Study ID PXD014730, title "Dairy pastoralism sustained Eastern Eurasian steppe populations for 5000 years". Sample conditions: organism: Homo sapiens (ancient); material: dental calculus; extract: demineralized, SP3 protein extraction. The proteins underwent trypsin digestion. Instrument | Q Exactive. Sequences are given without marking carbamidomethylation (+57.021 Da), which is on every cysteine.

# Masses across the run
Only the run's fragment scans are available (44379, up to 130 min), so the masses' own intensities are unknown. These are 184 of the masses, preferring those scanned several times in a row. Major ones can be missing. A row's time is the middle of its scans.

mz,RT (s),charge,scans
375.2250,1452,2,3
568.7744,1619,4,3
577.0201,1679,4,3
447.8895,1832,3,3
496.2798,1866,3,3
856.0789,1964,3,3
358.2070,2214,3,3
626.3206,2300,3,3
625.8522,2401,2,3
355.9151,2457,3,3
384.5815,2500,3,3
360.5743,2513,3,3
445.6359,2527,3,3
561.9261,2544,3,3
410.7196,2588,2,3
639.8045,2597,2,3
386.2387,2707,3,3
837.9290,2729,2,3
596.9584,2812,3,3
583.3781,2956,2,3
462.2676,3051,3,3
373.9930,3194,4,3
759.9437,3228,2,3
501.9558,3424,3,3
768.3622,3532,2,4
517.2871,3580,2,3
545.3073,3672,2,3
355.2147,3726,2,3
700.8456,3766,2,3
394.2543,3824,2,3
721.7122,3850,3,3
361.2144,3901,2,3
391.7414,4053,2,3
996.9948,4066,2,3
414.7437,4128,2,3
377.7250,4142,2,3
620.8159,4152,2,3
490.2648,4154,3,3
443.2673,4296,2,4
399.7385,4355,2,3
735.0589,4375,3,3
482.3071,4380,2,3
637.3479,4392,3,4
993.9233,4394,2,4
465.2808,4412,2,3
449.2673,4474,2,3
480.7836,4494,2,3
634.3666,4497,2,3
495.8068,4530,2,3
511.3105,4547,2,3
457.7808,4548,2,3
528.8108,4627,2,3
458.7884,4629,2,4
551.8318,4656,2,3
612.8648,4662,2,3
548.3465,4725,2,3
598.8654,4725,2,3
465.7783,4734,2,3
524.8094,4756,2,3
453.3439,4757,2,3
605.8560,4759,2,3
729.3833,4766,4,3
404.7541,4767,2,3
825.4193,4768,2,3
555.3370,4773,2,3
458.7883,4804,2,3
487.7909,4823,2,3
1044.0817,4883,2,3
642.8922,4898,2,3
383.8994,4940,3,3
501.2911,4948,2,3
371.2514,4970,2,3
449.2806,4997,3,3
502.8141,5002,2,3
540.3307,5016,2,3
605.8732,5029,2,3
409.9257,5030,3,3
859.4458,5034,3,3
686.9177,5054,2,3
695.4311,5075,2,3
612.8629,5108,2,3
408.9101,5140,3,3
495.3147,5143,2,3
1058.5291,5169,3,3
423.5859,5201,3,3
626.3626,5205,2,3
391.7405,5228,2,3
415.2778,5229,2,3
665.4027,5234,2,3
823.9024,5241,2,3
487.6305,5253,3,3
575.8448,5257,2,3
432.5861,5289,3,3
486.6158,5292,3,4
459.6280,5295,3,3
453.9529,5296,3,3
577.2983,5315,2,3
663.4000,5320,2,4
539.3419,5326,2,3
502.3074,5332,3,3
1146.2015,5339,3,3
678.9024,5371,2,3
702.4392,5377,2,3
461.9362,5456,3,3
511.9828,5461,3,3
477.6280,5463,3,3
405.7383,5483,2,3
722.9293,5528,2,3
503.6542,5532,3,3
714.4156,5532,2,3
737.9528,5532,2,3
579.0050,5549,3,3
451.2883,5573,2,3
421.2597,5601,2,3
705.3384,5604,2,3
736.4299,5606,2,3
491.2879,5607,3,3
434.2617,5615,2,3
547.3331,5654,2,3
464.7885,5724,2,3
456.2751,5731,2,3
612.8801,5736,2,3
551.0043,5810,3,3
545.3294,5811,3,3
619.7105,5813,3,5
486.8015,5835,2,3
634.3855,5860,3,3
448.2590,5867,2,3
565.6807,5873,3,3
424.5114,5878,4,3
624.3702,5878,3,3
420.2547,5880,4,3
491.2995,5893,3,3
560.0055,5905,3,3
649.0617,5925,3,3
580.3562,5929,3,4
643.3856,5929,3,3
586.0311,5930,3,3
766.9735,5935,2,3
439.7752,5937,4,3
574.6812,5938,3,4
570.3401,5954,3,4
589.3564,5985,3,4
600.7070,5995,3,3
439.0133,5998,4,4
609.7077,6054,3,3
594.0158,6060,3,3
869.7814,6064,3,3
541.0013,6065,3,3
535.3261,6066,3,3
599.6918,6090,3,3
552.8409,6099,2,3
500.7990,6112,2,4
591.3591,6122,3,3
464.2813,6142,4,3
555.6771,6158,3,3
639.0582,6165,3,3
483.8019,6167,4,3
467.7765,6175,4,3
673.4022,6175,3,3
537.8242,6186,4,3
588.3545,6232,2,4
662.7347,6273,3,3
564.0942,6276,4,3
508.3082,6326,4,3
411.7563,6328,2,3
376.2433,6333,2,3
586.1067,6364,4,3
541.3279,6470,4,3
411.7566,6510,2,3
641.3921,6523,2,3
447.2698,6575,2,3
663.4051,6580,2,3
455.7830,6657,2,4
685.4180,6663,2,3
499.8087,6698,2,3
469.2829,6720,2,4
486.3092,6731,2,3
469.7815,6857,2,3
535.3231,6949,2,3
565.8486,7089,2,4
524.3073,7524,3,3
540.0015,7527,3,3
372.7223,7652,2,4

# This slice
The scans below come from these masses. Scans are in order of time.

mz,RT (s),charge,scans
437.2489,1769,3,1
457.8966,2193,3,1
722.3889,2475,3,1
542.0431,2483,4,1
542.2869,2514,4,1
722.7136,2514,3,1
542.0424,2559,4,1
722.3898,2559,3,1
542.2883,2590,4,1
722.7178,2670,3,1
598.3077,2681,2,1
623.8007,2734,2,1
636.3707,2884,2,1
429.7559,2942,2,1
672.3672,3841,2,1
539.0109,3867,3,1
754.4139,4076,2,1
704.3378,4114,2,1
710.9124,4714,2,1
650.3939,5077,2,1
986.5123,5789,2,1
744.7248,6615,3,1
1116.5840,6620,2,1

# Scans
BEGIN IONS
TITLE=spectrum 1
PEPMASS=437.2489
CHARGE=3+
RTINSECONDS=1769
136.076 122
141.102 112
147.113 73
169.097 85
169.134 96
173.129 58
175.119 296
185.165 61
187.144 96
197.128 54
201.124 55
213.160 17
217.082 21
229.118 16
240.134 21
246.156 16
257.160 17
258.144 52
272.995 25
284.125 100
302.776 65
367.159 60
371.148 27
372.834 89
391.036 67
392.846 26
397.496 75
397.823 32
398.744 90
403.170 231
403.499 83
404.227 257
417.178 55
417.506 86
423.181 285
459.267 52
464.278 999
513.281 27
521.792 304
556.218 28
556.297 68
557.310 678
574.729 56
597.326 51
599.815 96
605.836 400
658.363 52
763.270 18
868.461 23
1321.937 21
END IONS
Labelled peaks:
ion	m/z
y_1	175.119
y_2	246.156
y_5	459.267
y_7	658.363
y_9++	464.278
y_10++	521.792
y_11++	557.310
y_12++	605.836
y_12+++	404.227
b_2	197.128
y_10-NH3++	513.281
y_12-NH3++	597.326
a_2	169.134
PA-CO internal	141.102
PA internal	169.097
DI-CO internal	201.124
DI internal	229.118
PAD internal	284.125
Proposed peptide: VPADIRAQGGVAR - 98%

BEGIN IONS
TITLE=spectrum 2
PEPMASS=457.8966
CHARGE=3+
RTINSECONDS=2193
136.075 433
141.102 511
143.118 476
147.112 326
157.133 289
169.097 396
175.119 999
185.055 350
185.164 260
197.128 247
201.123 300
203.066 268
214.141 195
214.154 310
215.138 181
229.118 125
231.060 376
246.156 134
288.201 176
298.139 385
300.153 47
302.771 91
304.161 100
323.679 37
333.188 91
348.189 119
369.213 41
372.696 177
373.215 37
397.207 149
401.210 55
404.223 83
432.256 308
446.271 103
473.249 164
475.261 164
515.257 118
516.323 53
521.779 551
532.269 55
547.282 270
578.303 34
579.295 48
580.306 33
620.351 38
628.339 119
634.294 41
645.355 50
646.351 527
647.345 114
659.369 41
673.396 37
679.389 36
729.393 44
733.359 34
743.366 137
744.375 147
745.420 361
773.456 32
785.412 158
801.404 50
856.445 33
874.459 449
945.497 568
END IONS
Labelled peaks:
ion	m/z
y_1	175.119
y_2	304.161
y_3	432.256
y_4	547.282
y_5	646.351
y_5++	323.679
y_6	745.420
y_6++	373.215
y_7	874.459
y_8	945.497
y_8++	473.249
y_9++	521.779
y_9+++	348.189
b_2	231.060
y_5-H2O	628.339
y_7-H2O	856.445
a_2	203.066
PA-CO internal	141.102
PA internal	169.097
VP internal	197.128
EV-CO internal	201.123
EV internal	229.118
PAE internal	298.139
AEV internal	300.153
VPAE internal	397.207
Proposed peptide: DDVPAEVVDKER - 99%

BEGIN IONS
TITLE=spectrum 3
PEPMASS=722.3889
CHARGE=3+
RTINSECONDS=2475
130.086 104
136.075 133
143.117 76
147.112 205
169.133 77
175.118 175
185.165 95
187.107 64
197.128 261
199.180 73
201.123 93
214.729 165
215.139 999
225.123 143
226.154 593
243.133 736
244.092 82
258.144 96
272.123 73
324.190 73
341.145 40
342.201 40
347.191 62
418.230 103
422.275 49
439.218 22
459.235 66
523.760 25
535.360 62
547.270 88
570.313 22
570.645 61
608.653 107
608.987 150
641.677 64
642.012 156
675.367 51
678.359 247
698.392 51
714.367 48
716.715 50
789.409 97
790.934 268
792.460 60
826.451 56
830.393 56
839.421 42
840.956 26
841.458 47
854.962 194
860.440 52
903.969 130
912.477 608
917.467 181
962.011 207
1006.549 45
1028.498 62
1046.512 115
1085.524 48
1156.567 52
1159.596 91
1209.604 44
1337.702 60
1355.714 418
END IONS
Labelled peaks:
ion	m/z
y_1	147.112
y_3	347.191
y_4	418.230
y_5	547.270
y_6	675.367
y_7	789.409
y_8	860.440
y_9	917.467
y_9++	459.235
y_10	1046.512
y_10++	523.760
y_11	1159.596
y_13	1355.714
y_13++	678.359
y_15++	790.934
y_16++	826.451
y_17++	854.962
y_18++	912.477
y_18+++	608.653
y_19++	962.011
y_19+++	641.677
b_2	243.133
b_3	342.201
b_10	1006.549
y_1-NH3	130.086
y_2-H2O	258.144
y_10-H2O	1028.498
y_13-H2O	1337.702
y_18-NH3++	903.969
b_2-H2O	225.123
b_3-H2O	324.190
b_4-H2O	439.218
a_2	215.139
parent-NH3+++	716.715
PV-CO internal	169.133
PV internal	197.128
PK internal	226.154
DGA internal	244.092
VDG internal	272.123
DGAP internal	341.145
PKPV internal	422.275
PKPVL internal	535.360
y_18+++ isotope	608.987
Proposed peptide: ELVDGAPKPVLEGANKEAAEK - 99%

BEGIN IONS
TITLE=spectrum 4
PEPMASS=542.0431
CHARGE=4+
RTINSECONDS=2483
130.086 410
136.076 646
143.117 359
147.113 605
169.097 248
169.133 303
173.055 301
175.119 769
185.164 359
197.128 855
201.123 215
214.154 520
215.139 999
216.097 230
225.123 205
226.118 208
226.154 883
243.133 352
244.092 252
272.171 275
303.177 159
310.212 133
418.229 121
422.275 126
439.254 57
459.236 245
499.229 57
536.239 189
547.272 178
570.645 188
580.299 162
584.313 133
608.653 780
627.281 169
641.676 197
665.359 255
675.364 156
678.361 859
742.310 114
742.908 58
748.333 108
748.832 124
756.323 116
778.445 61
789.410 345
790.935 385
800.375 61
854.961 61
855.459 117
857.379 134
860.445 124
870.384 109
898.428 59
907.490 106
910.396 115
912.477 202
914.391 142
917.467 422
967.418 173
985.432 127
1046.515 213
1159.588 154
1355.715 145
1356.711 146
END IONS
The same neutral mass as scan 3, at another charge and at about the same time. Recurring here: scan 3's y_11, y_13, y_13++, y_15++, y_17++, y_18++, y_18+++ and y_19+++.
Labelled peaks:
ion	m/z
y_1	147.113
y_4	418.229
y_5	547.272
y_6	675.364
y_7	789.410
y_8	860.445
y_9	917.467
y_9++	459.236
y_10	1046.515
y_11	1159.588
y_11++	580.299
y_13	1355.715
y_13++	678.361
y_15++	790.935
y_17++	854.961
y_18++	912.477
y_18+++	608.653
y_19+++	641.676
b_2	243.133
b_9	907.490
y_1-NH3	130.086
b_2-H2O	225.123
a_2	215.139
AP internal	169.097
PV-CO internal	169.133
DG internal	173.055
PV internal	197.128
GAP internal	226.118
PK internal	226.154
DGA internal	244.092
PVL internal	310.212
PKPV internal	422.275
PVLE internal	439.254
y_17++ isotope	855.459
y_13 isotope	1356.711
Proposed peptide: ELVDGAPKPVLEGANKEAAEK - 99%

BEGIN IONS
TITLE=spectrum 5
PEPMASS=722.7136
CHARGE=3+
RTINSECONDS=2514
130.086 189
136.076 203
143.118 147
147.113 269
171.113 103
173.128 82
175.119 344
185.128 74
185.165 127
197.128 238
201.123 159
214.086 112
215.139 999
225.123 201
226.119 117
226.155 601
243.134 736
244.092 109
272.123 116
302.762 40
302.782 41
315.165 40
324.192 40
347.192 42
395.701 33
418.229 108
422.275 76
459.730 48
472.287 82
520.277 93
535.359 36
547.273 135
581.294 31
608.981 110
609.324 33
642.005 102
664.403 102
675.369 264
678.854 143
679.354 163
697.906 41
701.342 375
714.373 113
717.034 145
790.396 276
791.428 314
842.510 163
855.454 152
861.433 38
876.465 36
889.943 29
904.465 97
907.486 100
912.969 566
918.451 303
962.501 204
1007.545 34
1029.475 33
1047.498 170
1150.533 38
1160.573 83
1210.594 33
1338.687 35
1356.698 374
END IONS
Compared with scan 3, the neutral mass is about 0.97 Da heavier. Recurring here: scan 3's b_2, y_1, y_3, y_4, y_5 and y_6. Shifted by that mass, divided by the ion's charge: that scan's y_7 to 790.396, y_8 to 861.433, y_9 to 918.451, y_9++ to 459.730, y_10 to 1047.498.
Labelled peaks:
ion	m/z
y_1	147.113
y_3	347.192
y_4	418.229
y_5	547.273
y_6	675.369
y_7	790.396
y_7++	395.701
y_8	861.433
y_9	918.451
y_9++	459.730
y_10	1047.498
y_11	1160.573
y_13	1356.698
y_13++	678.854
y_15++	791.428
y_17++	855.454
y_18++	912.969
y_18+++	608.981
y_19++	962.501
y_19+++	642.005
b_2	243.134
b_9	907.486
y_1-NH3	130.086
y_10-H2O	1029.475
y_13-H2O	1338.687
y_18-NH3++	904.465
b_2-H2O	225.123
b_3-H2O	324.192
a_2	215.139
parent-NH3+++	717.034
PV internal	197.128
GAP internal	226.119
PK internal	226.155
DGA internal	244.092
VDG internal	272.123
AN[+0.9840]K internal	315.165
PKPV internal	422.275
PKPVL internal	535.359
PKPVLE internal	664.403
y_13++ isotope	679.354
Proposed peptide: ELVDGAPKPVLEGAN[+0.9840]KEAAEK - 99%

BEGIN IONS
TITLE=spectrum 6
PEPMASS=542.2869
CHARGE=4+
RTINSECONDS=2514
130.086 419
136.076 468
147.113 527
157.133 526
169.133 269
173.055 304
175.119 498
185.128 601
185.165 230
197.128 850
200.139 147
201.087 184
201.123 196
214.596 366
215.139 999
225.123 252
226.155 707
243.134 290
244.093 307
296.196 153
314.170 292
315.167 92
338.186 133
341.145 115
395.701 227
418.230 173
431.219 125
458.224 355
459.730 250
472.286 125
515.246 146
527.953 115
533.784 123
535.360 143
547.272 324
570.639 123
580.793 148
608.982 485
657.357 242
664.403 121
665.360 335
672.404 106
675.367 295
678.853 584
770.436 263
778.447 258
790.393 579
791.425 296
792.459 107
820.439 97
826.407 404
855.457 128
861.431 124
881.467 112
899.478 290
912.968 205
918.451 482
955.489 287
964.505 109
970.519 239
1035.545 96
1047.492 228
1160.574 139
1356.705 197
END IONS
The same neutral mass as scan 5, in a different charge state and at about the same time. The peaks in common include scan 5's y_10, y_11, y_13, y_13++, y_15++, y_17++, y_18++ and y_18+++.
Labelled peaks:
ion	m/z
y_1	147.113
y_4	418.230
y_5	547.272
y_6	675.367
y_6++	338.186
y_7	790.393
y_7++	395.701
y_8	861.431
y_8++	431.219
y_9	918.451
y_9++	459.730
y_10	1047.492
y_11	1160.574
y_11++	580.793
y_13	1356.705
y_13++	678.853
y_15++	791.425
y_15+++	527.953
y_17++	855.457
y_17+++	570.639
y_18++	912.968
y_18+++	608.982
b_2	243.134
y_1-NH3	130.086
y_6-H2O	657.357
y_10-H2O++	515.246
b_2-H2O	225.123
a_2	215.139
PV-CO internal	169.133
DG internal	173.055
PV internal	197.128
EA internal	201.087
PK internal	226.155
DGA internal	244.093
AN[+0.9840]K internal	315.167
DGAP internal	341.145
PKPVL internal	535.360
PKPVLE internal	664.403
Proposed peptide: ELVDGAPKPVLEGAN[+0.9840]KEAAEK - 99%

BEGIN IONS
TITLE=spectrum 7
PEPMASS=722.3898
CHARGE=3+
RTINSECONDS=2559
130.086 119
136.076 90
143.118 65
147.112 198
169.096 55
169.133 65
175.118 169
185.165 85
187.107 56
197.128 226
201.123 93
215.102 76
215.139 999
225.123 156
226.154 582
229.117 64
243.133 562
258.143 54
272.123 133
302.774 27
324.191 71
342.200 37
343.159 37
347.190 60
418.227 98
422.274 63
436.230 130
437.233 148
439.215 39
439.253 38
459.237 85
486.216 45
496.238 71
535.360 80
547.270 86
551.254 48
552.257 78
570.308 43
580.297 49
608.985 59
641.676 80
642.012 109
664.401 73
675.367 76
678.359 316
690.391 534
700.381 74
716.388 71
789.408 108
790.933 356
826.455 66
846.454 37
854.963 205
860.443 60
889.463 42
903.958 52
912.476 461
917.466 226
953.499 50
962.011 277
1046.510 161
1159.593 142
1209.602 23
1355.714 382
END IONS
Same precursor as scan 3. The peaks in common include scan 3's y_13, y_13++, y_15++, y_16++, y_17++, y_18++, y_19++ and y_19+++.
Labelled peaks:
ion	m/z
y_1	147.112
y_3	347.190
y_4	418.227
y_5	547.270
y_6	675.367
y_7	789.408
y_8	860.443
y_9	917.466
y_9++	459.237
y_10	1046.510
y_11	1159.593
y_11++	580.297
y_13	1355.714
y_13++	678.359
y_15++	790.933
y_16++	826.455
y_17++	854.963
y_18++	912.476
y_19++	962.011
y_19+++	641.676
b_2	243.133
b_3	342.200
y_1-NH3	130.086
y_2-H2O	258.143
y_17-NH3++	846.454
y_18-NH3++	903.958
y_19-NH3++	953.499
b_2-H2O	225.123
b_3-H2O	324.191
b_4-H2O	439.215
b_5-H2O	496.238
a_2	215.139
AP internal	169.096
PV-CO internal	169.133
VD-CO internal	187.107
PV internal	197.128
VD internal	215.102
PK internal	226.154
VDG internal	272.123
VDGA internal	343.159
PKPV internal	422.274
PVLE internal	439.253
PKPVL internal	535.360
PKPVLE internal	664.401
y_19+++ isotope	642.012
Proposed peptide: ELVDGAPKPVLEGANKEAAEK - 99%

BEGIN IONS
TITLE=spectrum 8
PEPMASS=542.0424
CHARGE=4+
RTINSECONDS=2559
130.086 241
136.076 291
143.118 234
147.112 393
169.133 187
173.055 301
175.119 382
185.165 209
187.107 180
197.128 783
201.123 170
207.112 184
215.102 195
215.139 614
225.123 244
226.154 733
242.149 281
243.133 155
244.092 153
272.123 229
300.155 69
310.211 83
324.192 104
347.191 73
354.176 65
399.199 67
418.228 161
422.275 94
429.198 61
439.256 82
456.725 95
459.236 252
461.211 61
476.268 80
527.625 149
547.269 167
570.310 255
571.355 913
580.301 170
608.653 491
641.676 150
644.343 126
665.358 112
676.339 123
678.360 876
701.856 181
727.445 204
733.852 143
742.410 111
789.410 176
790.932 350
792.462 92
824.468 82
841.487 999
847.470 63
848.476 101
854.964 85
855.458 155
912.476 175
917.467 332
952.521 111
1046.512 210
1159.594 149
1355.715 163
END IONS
Same precursor as scan 4. Shared peaks include that scan's y_11++, y_13, y_13++, y_15++, y_17++, y_18++, y_18+++ and y_19+++.
Labelled peaks:
ion	m/z
y_1	147.112
y_3	347.191
y_4	418.228
y_5	547.269
y_7	789.410
y_9	917.467
y_9++	459.236
y_10	1046.512
y_11	1159.594
y_11++	580.301
y_13	1355.715
y_13++	678.360
y_14++	742.410
y_15++	790.932
y_15+++	527.625
y_17++	854.964
y_17+++	570.310
y_18++	912.476
y_18+++	608.653
y_19+++	641.676
b_2	243.133
y_1-NH3	130.086
b_2-H2O	225.123
b_3-H2O	324.192
b_13-H2O++	644.343
a_2	215.139
PV-CO internal	169.133
DG internal	173.055
VD-CO internal	187.107
PV internal	197.128
VD internal	215.102
PK internal	226.154
DGA internal	244.092
VDG internal	272.123
LEG internal	300.155
PVL internal	310.211
PKPV internal	422.275
PVLE internal	439.256
y_17++ isotope	855.458
Proposed peptide: ELVDGAPKPVLEGANKEAAEK - 99%

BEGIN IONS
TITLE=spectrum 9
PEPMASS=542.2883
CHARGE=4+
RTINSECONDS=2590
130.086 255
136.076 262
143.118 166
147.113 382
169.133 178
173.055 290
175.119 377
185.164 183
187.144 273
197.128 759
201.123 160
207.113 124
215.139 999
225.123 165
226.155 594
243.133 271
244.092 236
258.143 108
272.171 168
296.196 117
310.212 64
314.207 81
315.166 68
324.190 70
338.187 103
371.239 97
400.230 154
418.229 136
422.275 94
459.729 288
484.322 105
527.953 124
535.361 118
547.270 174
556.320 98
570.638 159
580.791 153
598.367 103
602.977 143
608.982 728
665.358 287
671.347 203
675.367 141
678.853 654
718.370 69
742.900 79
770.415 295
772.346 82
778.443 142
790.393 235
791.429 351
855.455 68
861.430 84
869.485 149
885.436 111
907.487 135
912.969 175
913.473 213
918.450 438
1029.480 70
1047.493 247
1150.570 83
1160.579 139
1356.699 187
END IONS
The same neutral mass as scan 5, at another charge. Recurring here: that scan's y_10, y_11, y_13, y_13++, y_15++, y_17++, y_18++ and y_18+++.
Labelled peaks:
ion	m/z
y_1	147.113
y_4	418.229
y_5	547.270
y_6	675.367
y_6++	338.187
y_7	790.393
y_8	861.430
y_9	918.450
y_9++	459.729
y_10	1047.493
y_11	1160.579
y_11++	580.791
y_13	1356.699
y_13++	678.853
y_14++	742.900
y_15++	791.429
y_15+++	527.953
y_17++	855.455
y_17+++	570.638
y_18++	912.969
y_18+++	608.982
b_2	243.133
b_9	907.487
y_1-NH3	130.086
y_2-H2O	258.143
y_10-H2O	1029.480
b_2-H2O	225.123
b_3-H2O	324.190
a_2	215.139
a_3	314.207
PV-CO internal	169.133
DG internal	173.055
PV internal	197.128
PK internal	226.155
DGA internal	244.092
PVL internal	310.212
AN[+0.9840]K internal	315.166
PKPV internal	422.275
PKPVL internal	535.361
y_18++ isotope	913.473
Proposed peptide: ELVDGAPKPVLEGAN[+0.9840]KEAAEK - 99%

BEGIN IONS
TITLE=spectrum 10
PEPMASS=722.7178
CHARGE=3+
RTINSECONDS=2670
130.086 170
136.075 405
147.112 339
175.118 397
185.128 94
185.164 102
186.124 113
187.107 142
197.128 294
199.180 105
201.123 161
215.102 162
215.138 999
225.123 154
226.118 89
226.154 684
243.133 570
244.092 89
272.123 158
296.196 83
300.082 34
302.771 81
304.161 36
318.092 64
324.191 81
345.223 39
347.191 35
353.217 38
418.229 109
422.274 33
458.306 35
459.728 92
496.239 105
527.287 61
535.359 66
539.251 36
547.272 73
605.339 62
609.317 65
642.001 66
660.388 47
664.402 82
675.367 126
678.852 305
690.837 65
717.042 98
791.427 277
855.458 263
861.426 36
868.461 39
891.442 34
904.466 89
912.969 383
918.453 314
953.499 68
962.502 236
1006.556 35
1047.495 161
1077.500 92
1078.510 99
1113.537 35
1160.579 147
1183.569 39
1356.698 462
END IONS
The same neutral mass as scan 9, in a different charge state. The peaks in common include that scan's y_9++, y_10, y_11, y_13, y_13++, y_15++, y_17++ and y_18++.
Labelled peaks:
ion	m/z
y_1	147.112
y_3	347.191
y_4	418.229
y_5	547.272
y_6	675.367
y_8	861.426
y_9	918.453
y_9++	459.728
y_10	1047.495
y_11	1160.579
y_13	1356.698
y_13++	678.852
y_15++	791.427
y_17++	855.458
y_18++	912.969
y_19++	962.502
y_19+++	642.001
b_2	243.133
b_10	1006.556
y_1-NH3	130.086
y_18-NH3++	904.466
y_19-H2O++	953.499
b_2-H2O	225.123
b_3-H2O	324.191
b_5-H2O	496.239
a_2	215.138
parent-NH3+++	717.042
VD-CO internal	187.107
PV internal	197.128
VD internal	215.102
GAP internal	226.118
PK internal	226.154
DGA internal	244.092
VDG internal	272.123
PKPV internal	422.274
PKPVL internal	535.359
PKPVLE internal	664.402
Proposed peptide: ELVDGAPKPVLEGAN[+0.9840]KEAAEK - 98%

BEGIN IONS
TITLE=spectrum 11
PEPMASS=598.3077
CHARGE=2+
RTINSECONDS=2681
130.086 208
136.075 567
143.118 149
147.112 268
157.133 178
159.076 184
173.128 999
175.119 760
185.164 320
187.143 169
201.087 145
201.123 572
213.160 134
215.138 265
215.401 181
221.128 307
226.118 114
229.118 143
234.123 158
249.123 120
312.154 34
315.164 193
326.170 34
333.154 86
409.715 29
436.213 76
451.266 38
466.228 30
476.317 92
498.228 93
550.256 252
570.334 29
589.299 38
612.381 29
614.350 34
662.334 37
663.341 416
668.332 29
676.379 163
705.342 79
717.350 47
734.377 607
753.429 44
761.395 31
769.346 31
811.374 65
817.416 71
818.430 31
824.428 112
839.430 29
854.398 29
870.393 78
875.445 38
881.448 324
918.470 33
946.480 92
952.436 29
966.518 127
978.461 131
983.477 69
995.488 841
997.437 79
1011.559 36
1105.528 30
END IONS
Labelled peaks:
ion	m/z
y_1	175.119
y_4	436.213
y_5	550.256
y_6	663.341
y_7	734.377
y_8	881.448
y_9	995.488
b_2	201.123
b_3	315.164
y_7-NH3	717.350
y_9-NH3	978.461
a_2	173.128
parent-H2O++	589.299
NFA internal	333.154
Proposed peptide: TVNFALNSSSR - 99%

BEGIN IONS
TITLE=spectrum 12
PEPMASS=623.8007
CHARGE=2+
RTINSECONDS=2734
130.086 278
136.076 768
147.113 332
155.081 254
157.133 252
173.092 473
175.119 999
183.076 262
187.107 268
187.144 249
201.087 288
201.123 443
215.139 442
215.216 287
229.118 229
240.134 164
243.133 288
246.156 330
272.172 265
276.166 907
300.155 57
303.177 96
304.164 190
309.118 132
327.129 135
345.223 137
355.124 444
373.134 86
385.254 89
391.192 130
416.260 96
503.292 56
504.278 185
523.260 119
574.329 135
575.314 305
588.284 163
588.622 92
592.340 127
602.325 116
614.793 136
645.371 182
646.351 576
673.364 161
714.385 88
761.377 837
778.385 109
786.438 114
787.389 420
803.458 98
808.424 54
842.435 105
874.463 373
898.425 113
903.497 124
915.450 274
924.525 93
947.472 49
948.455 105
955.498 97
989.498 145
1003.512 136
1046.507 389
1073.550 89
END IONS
Labelled peaks:
ion	m/z
y_1	175.119
y_2	276.166
y_3	391.192
y_4	504.278
y_5	575.314
y_6	646.351
y_7	761.377
y_8	874.463
y_10	1046.507
b_2	201.087
b_4	373.134
b_2-H2O	183.076
b_4-H2O	355.124
a_2	173.092
parent-H2O++	614.793
DL-CO internal	201.123
DL internal	229.118
LDA internal	300.155
Proposed peptide: EAGDLDAALDTR - 99%

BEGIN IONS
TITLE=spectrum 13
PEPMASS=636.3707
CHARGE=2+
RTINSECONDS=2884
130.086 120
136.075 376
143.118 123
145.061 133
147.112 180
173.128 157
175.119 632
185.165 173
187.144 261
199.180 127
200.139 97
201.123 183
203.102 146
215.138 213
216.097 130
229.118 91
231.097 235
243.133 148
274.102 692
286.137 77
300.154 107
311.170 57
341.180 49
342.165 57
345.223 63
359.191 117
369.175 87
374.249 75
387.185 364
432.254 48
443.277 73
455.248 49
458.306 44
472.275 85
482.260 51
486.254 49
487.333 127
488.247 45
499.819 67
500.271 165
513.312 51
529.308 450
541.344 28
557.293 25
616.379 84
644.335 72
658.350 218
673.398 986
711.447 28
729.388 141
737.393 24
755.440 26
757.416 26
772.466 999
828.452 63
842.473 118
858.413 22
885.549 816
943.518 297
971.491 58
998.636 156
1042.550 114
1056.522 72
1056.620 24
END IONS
Labelled peaks:
ion	m/z
y_1	175.119
y_3	374.249
y_4	487.333
y_5	616.379
y_6	673.398
y_7	772.466
y_8	885.549
y_8++	443.277
y_9	998.636
y_9++	499.819
b_2	145.061
b_3	274.102
b_4	387.185
b_5	500.271
y_7-NH3	755.440
b_4-H2O	369.175
b_5-H2O	482.260
a_4	359.191
a_5	472.275
AK internal	200.139
EI-CO internal	215.138
EI internal	243.133
VGE internal	286.137
GEI internal	300.154
Proposed peptide: SGEILVGEIAKR - 99%

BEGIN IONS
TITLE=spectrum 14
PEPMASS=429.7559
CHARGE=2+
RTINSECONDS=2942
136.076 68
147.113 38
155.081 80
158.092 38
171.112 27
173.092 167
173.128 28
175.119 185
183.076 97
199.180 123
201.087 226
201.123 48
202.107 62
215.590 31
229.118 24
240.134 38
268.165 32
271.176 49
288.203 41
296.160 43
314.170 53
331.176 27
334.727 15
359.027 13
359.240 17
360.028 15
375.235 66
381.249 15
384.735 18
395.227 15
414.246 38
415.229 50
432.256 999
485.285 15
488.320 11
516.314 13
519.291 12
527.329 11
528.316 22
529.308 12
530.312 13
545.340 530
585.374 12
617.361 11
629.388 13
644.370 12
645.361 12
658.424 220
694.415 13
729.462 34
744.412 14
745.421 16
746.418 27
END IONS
Labelled peaks:
ion	m/z
y_1	175.119
y_2	288.203
y_3	375.235
y_4	432.256
y_5	545.340
y_6	658.424
y_7	729.462
b_2	201.087
b_3	314.170
y_1-NH3	158.092
y_2-NH3	271.176
y_4-H2O	414.246
y_4-NH3	415.229
y_5-H2O	527.329
y_5-NH3	528.316
b_2-H2O	183.076
b_3-H2O	296.160
a_2	173.092
IG internal	171.112
SL-CO internal	173.128
SL internal	201.123
Proposed peptide: EALIGSLR - 98%

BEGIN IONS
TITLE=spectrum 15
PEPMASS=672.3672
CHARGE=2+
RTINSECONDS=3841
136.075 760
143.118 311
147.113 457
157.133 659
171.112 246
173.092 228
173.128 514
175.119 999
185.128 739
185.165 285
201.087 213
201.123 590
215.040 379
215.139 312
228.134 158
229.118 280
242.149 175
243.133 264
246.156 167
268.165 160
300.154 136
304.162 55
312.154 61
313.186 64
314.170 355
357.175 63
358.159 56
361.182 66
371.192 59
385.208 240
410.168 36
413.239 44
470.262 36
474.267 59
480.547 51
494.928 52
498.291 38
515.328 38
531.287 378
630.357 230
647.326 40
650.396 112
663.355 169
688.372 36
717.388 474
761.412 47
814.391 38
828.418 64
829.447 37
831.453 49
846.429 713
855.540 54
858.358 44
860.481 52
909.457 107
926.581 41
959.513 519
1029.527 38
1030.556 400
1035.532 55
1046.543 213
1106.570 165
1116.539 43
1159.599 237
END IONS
Labelled peaks:
ion	m/z
y_1	175.119
y_3	361.182
y_4	474.267
y_5	531.287
y_6	630.357
y_7	717.388
y_8	846.429
y_9	959.513
y_10	1030.556
y_11	1159.599
b_2	185.128
b_3	314.170
b_4	385.208
b_5	498.291
y_8-H2O	828.418
a_2	157.133
parent-H2O++	663.355
GL-CO internal	143.118
GL internal	171.112
EA-CO internal	173.092
EA internal	201.087
LE-CO internal	215.139
GLA internal	242.149
LE internal	243.133
LAD internal	300.154
GLAD internal	357.175
Proposed peptide: ALEALESVGLADR - 90%

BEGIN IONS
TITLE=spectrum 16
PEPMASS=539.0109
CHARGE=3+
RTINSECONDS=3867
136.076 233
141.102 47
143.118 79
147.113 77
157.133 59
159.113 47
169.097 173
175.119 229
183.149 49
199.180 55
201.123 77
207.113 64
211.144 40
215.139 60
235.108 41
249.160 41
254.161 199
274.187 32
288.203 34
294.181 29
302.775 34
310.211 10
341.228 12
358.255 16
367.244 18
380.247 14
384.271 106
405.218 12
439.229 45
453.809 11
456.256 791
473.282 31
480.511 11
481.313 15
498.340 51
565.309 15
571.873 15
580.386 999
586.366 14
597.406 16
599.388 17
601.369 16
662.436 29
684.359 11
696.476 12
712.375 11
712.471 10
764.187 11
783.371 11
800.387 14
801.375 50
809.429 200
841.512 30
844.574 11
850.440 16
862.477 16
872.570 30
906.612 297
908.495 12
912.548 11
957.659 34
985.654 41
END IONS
Labelled peaks:
ion	m/z
y_1	175.119
y_2	288.203
y_4	498.340
y_5	597.406
y_6	696.476
y_8	906.612
y_8++	453.809
y_10++	580.386
b_3	341.228
b_4	456.256
y_4-NH3	481.313
y_10-NH3++	571.873
b_4-NH3	439.229
PI-CO internal	183.149
PI internal	211.144
PR internal	254.161
PIV internal	310.211
RPI internal	367.244
PRPIVV internal	662.436
Proposed peptide: RLADPRPIVVPILR - 99%

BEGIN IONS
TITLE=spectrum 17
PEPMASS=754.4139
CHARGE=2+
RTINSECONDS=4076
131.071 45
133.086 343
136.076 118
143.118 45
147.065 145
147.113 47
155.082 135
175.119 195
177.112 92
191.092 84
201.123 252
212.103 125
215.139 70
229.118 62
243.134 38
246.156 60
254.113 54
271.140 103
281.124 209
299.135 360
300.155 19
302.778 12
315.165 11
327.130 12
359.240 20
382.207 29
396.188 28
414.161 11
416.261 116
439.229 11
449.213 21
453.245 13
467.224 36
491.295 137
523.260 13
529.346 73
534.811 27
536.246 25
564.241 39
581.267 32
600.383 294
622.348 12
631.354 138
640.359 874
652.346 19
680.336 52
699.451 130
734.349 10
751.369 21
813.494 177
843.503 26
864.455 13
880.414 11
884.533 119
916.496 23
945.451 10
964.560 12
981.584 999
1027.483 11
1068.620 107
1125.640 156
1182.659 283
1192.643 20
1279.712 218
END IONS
Labelled peaks:
ion	m/z
y_1	175.119
y_2	246.156
y_3	359.240
y_4	416.261
y_5	529.346
y_6	600.383
y_7	699.451
y_8	813.494
y_9	884.533
y_10	981.584
y_10++	491.295
y_11	1068.620
y_11++	534.811
y_12	1125.640
y_13	1182.659
y_14	1279.712
y_14++	640.359
b_2	229.118
y_10-NH3	964.560
y_14-H2O++	631.354
a_2	201.123
PG internal	155.082
PGG internal	212.103
PGGS internal	299.135
PANV internal	382.207
PGGSP internal	396.188
PANVA internal	453.245
PGGSPA internal	467.224
Proposed peptide: DIPGGSPANVALGLAR - 99%

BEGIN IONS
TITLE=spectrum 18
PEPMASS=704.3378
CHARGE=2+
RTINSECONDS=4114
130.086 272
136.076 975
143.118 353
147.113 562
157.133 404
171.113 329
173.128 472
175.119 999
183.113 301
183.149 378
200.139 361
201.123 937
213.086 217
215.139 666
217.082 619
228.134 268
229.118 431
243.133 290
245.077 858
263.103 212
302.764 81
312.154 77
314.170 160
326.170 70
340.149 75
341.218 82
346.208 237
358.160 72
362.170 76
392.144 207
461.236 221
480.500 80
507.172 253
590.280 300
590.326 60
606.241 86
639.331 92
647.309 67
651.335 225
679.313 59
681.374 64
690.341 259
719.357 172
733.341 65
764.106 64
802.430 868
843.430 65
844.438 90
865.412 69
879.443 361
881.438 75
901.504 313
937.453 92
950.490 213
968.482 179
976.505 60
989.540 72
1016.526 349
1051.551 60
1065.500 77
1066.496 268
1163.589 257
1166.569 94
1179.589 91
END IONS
Labelled peaks:
ion	m/z
y_1	147.113
y_4	346.208
y_5	461.236
y_6	590.280
y_8	802.430
y_9	901.504
y_10	1016.526
y_11	1163.589
b_2	245.077
b_3	392.144
b_4	507.172
b_5	606.241
y_1-NH3	130.086
y_2-H2O	200.139
y_2-NH3	201.123
a_2	217.082
DVV internal	314.170
LED-H2O internal	340.149
LED internal	358.160
FDV internal	362.170
Proposed peptide: DEFDVVLEDAGAK - 99%

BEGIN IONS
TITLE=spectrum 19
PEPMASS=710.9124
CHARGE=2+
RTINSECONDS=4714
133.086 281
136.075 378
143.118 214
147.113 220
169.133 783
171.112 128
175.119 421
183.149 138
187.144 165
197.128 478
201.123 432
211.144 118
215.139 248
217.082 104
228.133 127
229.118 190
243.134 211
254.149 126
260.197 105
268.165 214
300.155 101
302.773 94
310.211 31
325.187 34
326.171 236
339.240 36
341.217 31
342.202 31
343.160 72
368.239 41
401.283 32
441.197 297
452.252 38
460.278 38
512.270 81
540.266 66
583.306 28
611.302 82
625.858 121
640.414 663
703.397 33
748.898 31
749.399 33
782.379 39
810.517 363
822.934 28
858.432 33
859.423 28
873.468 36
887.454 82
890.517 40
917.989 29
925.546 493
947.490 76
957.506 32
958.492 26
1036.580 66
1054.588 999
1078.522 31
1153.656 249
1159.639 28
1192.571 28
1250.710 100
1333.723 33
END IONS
Labelled peaks:
ion	m/z
y_1	175.119
y_3	401.283
y_6	640.414
y_8	810.517
y_9	925.546
y_10	1054.588
y_11	1153.656
y_12	1250.710
y_12++	625.858
b_2	171.112
b_3	268.165
b_6	611.302
y_10-H2O	1036.580
a_2	143.118
a_6	583.306
PV-CO internal	169.133
LP-CO internal	183.149
PV internal	197.128
VE-CO internal	201.123
LP internal	211.144
VE internal	229.118
LPV internal	310.211
PVE internal	326.171
PVED internal	441.197
PVEDV internal	540.266
Proposed peptide: GLPVEDVAPAALLR - 99%

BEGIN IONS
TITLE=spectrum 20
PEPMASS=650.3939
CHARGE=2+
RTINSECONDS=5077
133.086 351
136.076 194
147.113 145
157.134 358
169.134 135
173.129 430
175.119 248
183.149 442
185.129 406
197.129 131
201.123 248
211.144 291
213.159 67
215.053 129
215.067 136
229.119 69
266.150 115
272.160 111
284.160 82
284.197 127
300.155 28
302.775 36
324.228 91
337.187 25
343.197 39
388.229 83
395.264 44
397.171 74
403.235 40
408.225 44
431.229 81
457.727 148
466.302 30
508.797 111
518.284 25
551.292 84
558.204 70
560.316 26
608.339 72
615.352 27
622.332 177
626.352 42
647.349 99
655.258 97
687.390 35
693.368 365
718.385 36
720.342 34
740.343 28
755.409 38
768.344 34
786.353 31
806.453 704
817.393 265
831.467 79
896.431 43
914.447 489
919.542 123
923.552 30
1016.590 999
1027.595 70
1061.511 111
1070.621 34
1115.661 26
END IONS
Labelled peaks:
ion	m/z
y_1	175.119
y_4	388.229
y_5	551.292
y_6	622.332
y_7	693.368
y_8	806.453
y_9	919.542
y_10	1016.590
y_10++	508.797
y_11	1115.661
b_2	185.129
b_3	284.197
a_2	157.134
VP-CO internal	169.134
PI-CO internal	183.149
VP internal	197.129
PI internal	211.144
LV internal	213.159
PIL internal	324.228
PILA internal	395.264
PILAA internal	466.302
immonium Y	136.076
Proposed peptide: ALVPILAAYGVGR - 99%

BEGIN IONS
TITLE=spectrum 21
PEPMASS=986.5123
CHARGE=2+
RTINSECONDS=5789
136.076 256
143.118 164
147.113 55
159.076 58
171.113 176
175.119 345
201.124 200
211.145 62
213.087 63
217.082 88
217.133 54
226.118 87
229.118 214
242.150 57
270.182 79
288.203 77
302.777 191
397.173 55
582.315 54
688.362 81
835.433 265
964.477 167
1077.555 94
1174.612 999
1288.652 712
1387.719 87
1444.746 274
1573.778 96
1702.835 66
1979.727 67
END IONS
Labelled peaks:
ion	m/z
y_1	175.119
y_2	288.203
y_6	688.362
y_7	835.433
y_8	964.477
y_9	1077.555
y_10	1174.612
y_11	1288.652
y_12	1387.719
y_13	1444.746
y_14	1573.778
y_15	1702.835
b_2	171.113
b_3	270.182
a_2	143.118
VE-CO internal	201.124
PL internal	211.145
VE internal	229.118
Proposed peptide: GLVEEGVNPLEFAAEQ[+0.9840]LR - 95%

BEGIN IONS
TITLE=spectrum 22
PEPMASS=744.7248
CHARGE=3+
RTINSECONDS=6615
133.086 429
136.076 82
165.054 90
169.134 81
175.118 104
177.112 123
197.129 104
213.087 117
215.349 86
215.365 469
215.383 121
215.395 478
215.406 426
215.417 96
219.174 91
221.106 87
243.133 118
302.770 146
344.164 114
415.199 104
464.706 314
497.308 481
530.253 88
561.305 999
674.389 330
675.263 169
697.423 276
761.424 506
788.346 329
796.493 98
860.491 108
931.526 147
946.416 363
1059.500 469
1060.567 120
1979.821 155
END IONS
Labelled peaks:
ion	m/z
y_5	561.305
y_6	674.389
y_7	761.424
y_8	860.491
y_9	931.526
y_10	1060.567
b_6	675.263
b_7	788.346
b_9	946.416
b_10	1059.500
y_5-CH4SO	497.308
y_7-CH4SO	697.423
y_8-CH4SO	796.493
PV-CO internal	169.134
PV internal	197.129
DP internal	213.087
IE internal	243.133
PVM[+15.9949] internal	344.164
PVM[+15.9949]A internal	415.199
Proposed peptide: M[+15.9949]SDPDLITGIIEAVSIPVM[+15.9949]AK - 99%

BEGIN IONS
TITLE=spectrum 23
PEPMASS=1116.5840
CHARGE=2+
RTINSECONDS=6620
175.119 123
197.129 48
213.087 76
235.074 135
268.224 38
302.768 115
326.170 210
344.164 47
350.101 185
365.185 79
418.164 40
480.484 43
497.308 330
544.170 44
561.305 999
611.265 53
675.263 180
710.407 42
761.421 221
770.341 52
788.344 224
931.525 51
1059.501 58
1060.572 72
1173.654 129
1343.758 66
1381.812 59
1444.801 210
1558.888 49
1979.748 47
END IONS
Same neutral mass as scan 22, in a different charge state and at about the same time. Recurring here: scan 22's b_6, b_7, b_10, y_5, y_7, y_9 and y_10.
Labelled peaks:
ion	m/z
y_3	365.185
y_5	561.305
y_7	761.421
y_9	931.525
y_10	1060.572
y_11	1173.654
y_13	1343.758
y_14	1444.801
b_2	235.074
b_3	350.101
b_6	675.263
b_7	788.344
b_10	1059.501
y_5-CH4SO	497.308
b_5-H2O	544.170
b_6-CH4SO	611.265
b_7-H2O	770.341
PV internal	197.129
DP internal	213.087
PDL internal	326.170
PVM[+15.9949] internal	344.164
Proposed peptide: M[+15.9949]SDPDLITGIIEAVSIPVM[+15.9949]AK - 99%

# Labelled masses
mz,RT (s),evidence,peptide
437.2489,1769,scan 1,VPADIRAQGGVAR
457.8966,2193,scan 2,DDVPAEVVDKER
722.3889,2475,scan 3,ELVDGAPKPVLEGANKEAAEK
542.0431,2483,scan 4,ELVDGAPKPVLEGANKEAAEK
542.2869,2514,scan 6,ELVDGAPKPVLEGAN[+0.9840]KEAAEK
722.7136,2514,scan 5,ELVDGAPKPVLEGAN[+0.9840]KEAAEK
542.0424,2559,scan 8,ELVDGAPKPVLEGANKEAAEK
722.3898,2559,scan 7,ELVDGAPKPVLEGANKEAAEK
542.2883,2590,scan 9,ELVDGAPKPVLEGAN[+0.9840]KEAAEK
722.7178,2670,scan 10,ELVDGAPKPVLEGAN[+0.9840]KEAAEK
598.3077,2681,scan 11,TVNFALNSSSR
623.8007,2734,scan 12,EAGDLDAALDTR
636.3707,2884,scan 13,SGEILVGEIAKR
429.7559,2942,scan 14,EALIGSLR
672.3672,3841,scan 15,ALEALESVGLADR
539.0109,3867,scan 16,RLADPRPIVVPILR
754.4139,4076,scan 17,DIPGGSPANVALGLAR
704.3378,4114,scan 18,DEFDVVLEDAGAK
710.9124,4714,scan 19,GLPVEDVAPAALLR
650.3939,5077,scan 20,ALVPILAAYGVGR
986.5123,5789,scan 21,GLVEEGVNPLEFAAEQ[+0.9840]LR
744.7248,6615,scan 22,M[+15.9949]SDPDLITGIIEAVSIPVM[+15.9949]AK
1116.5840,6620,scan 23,M[+15.9949]SDPDLITGIIEAVSIPVM[+15.9949]AK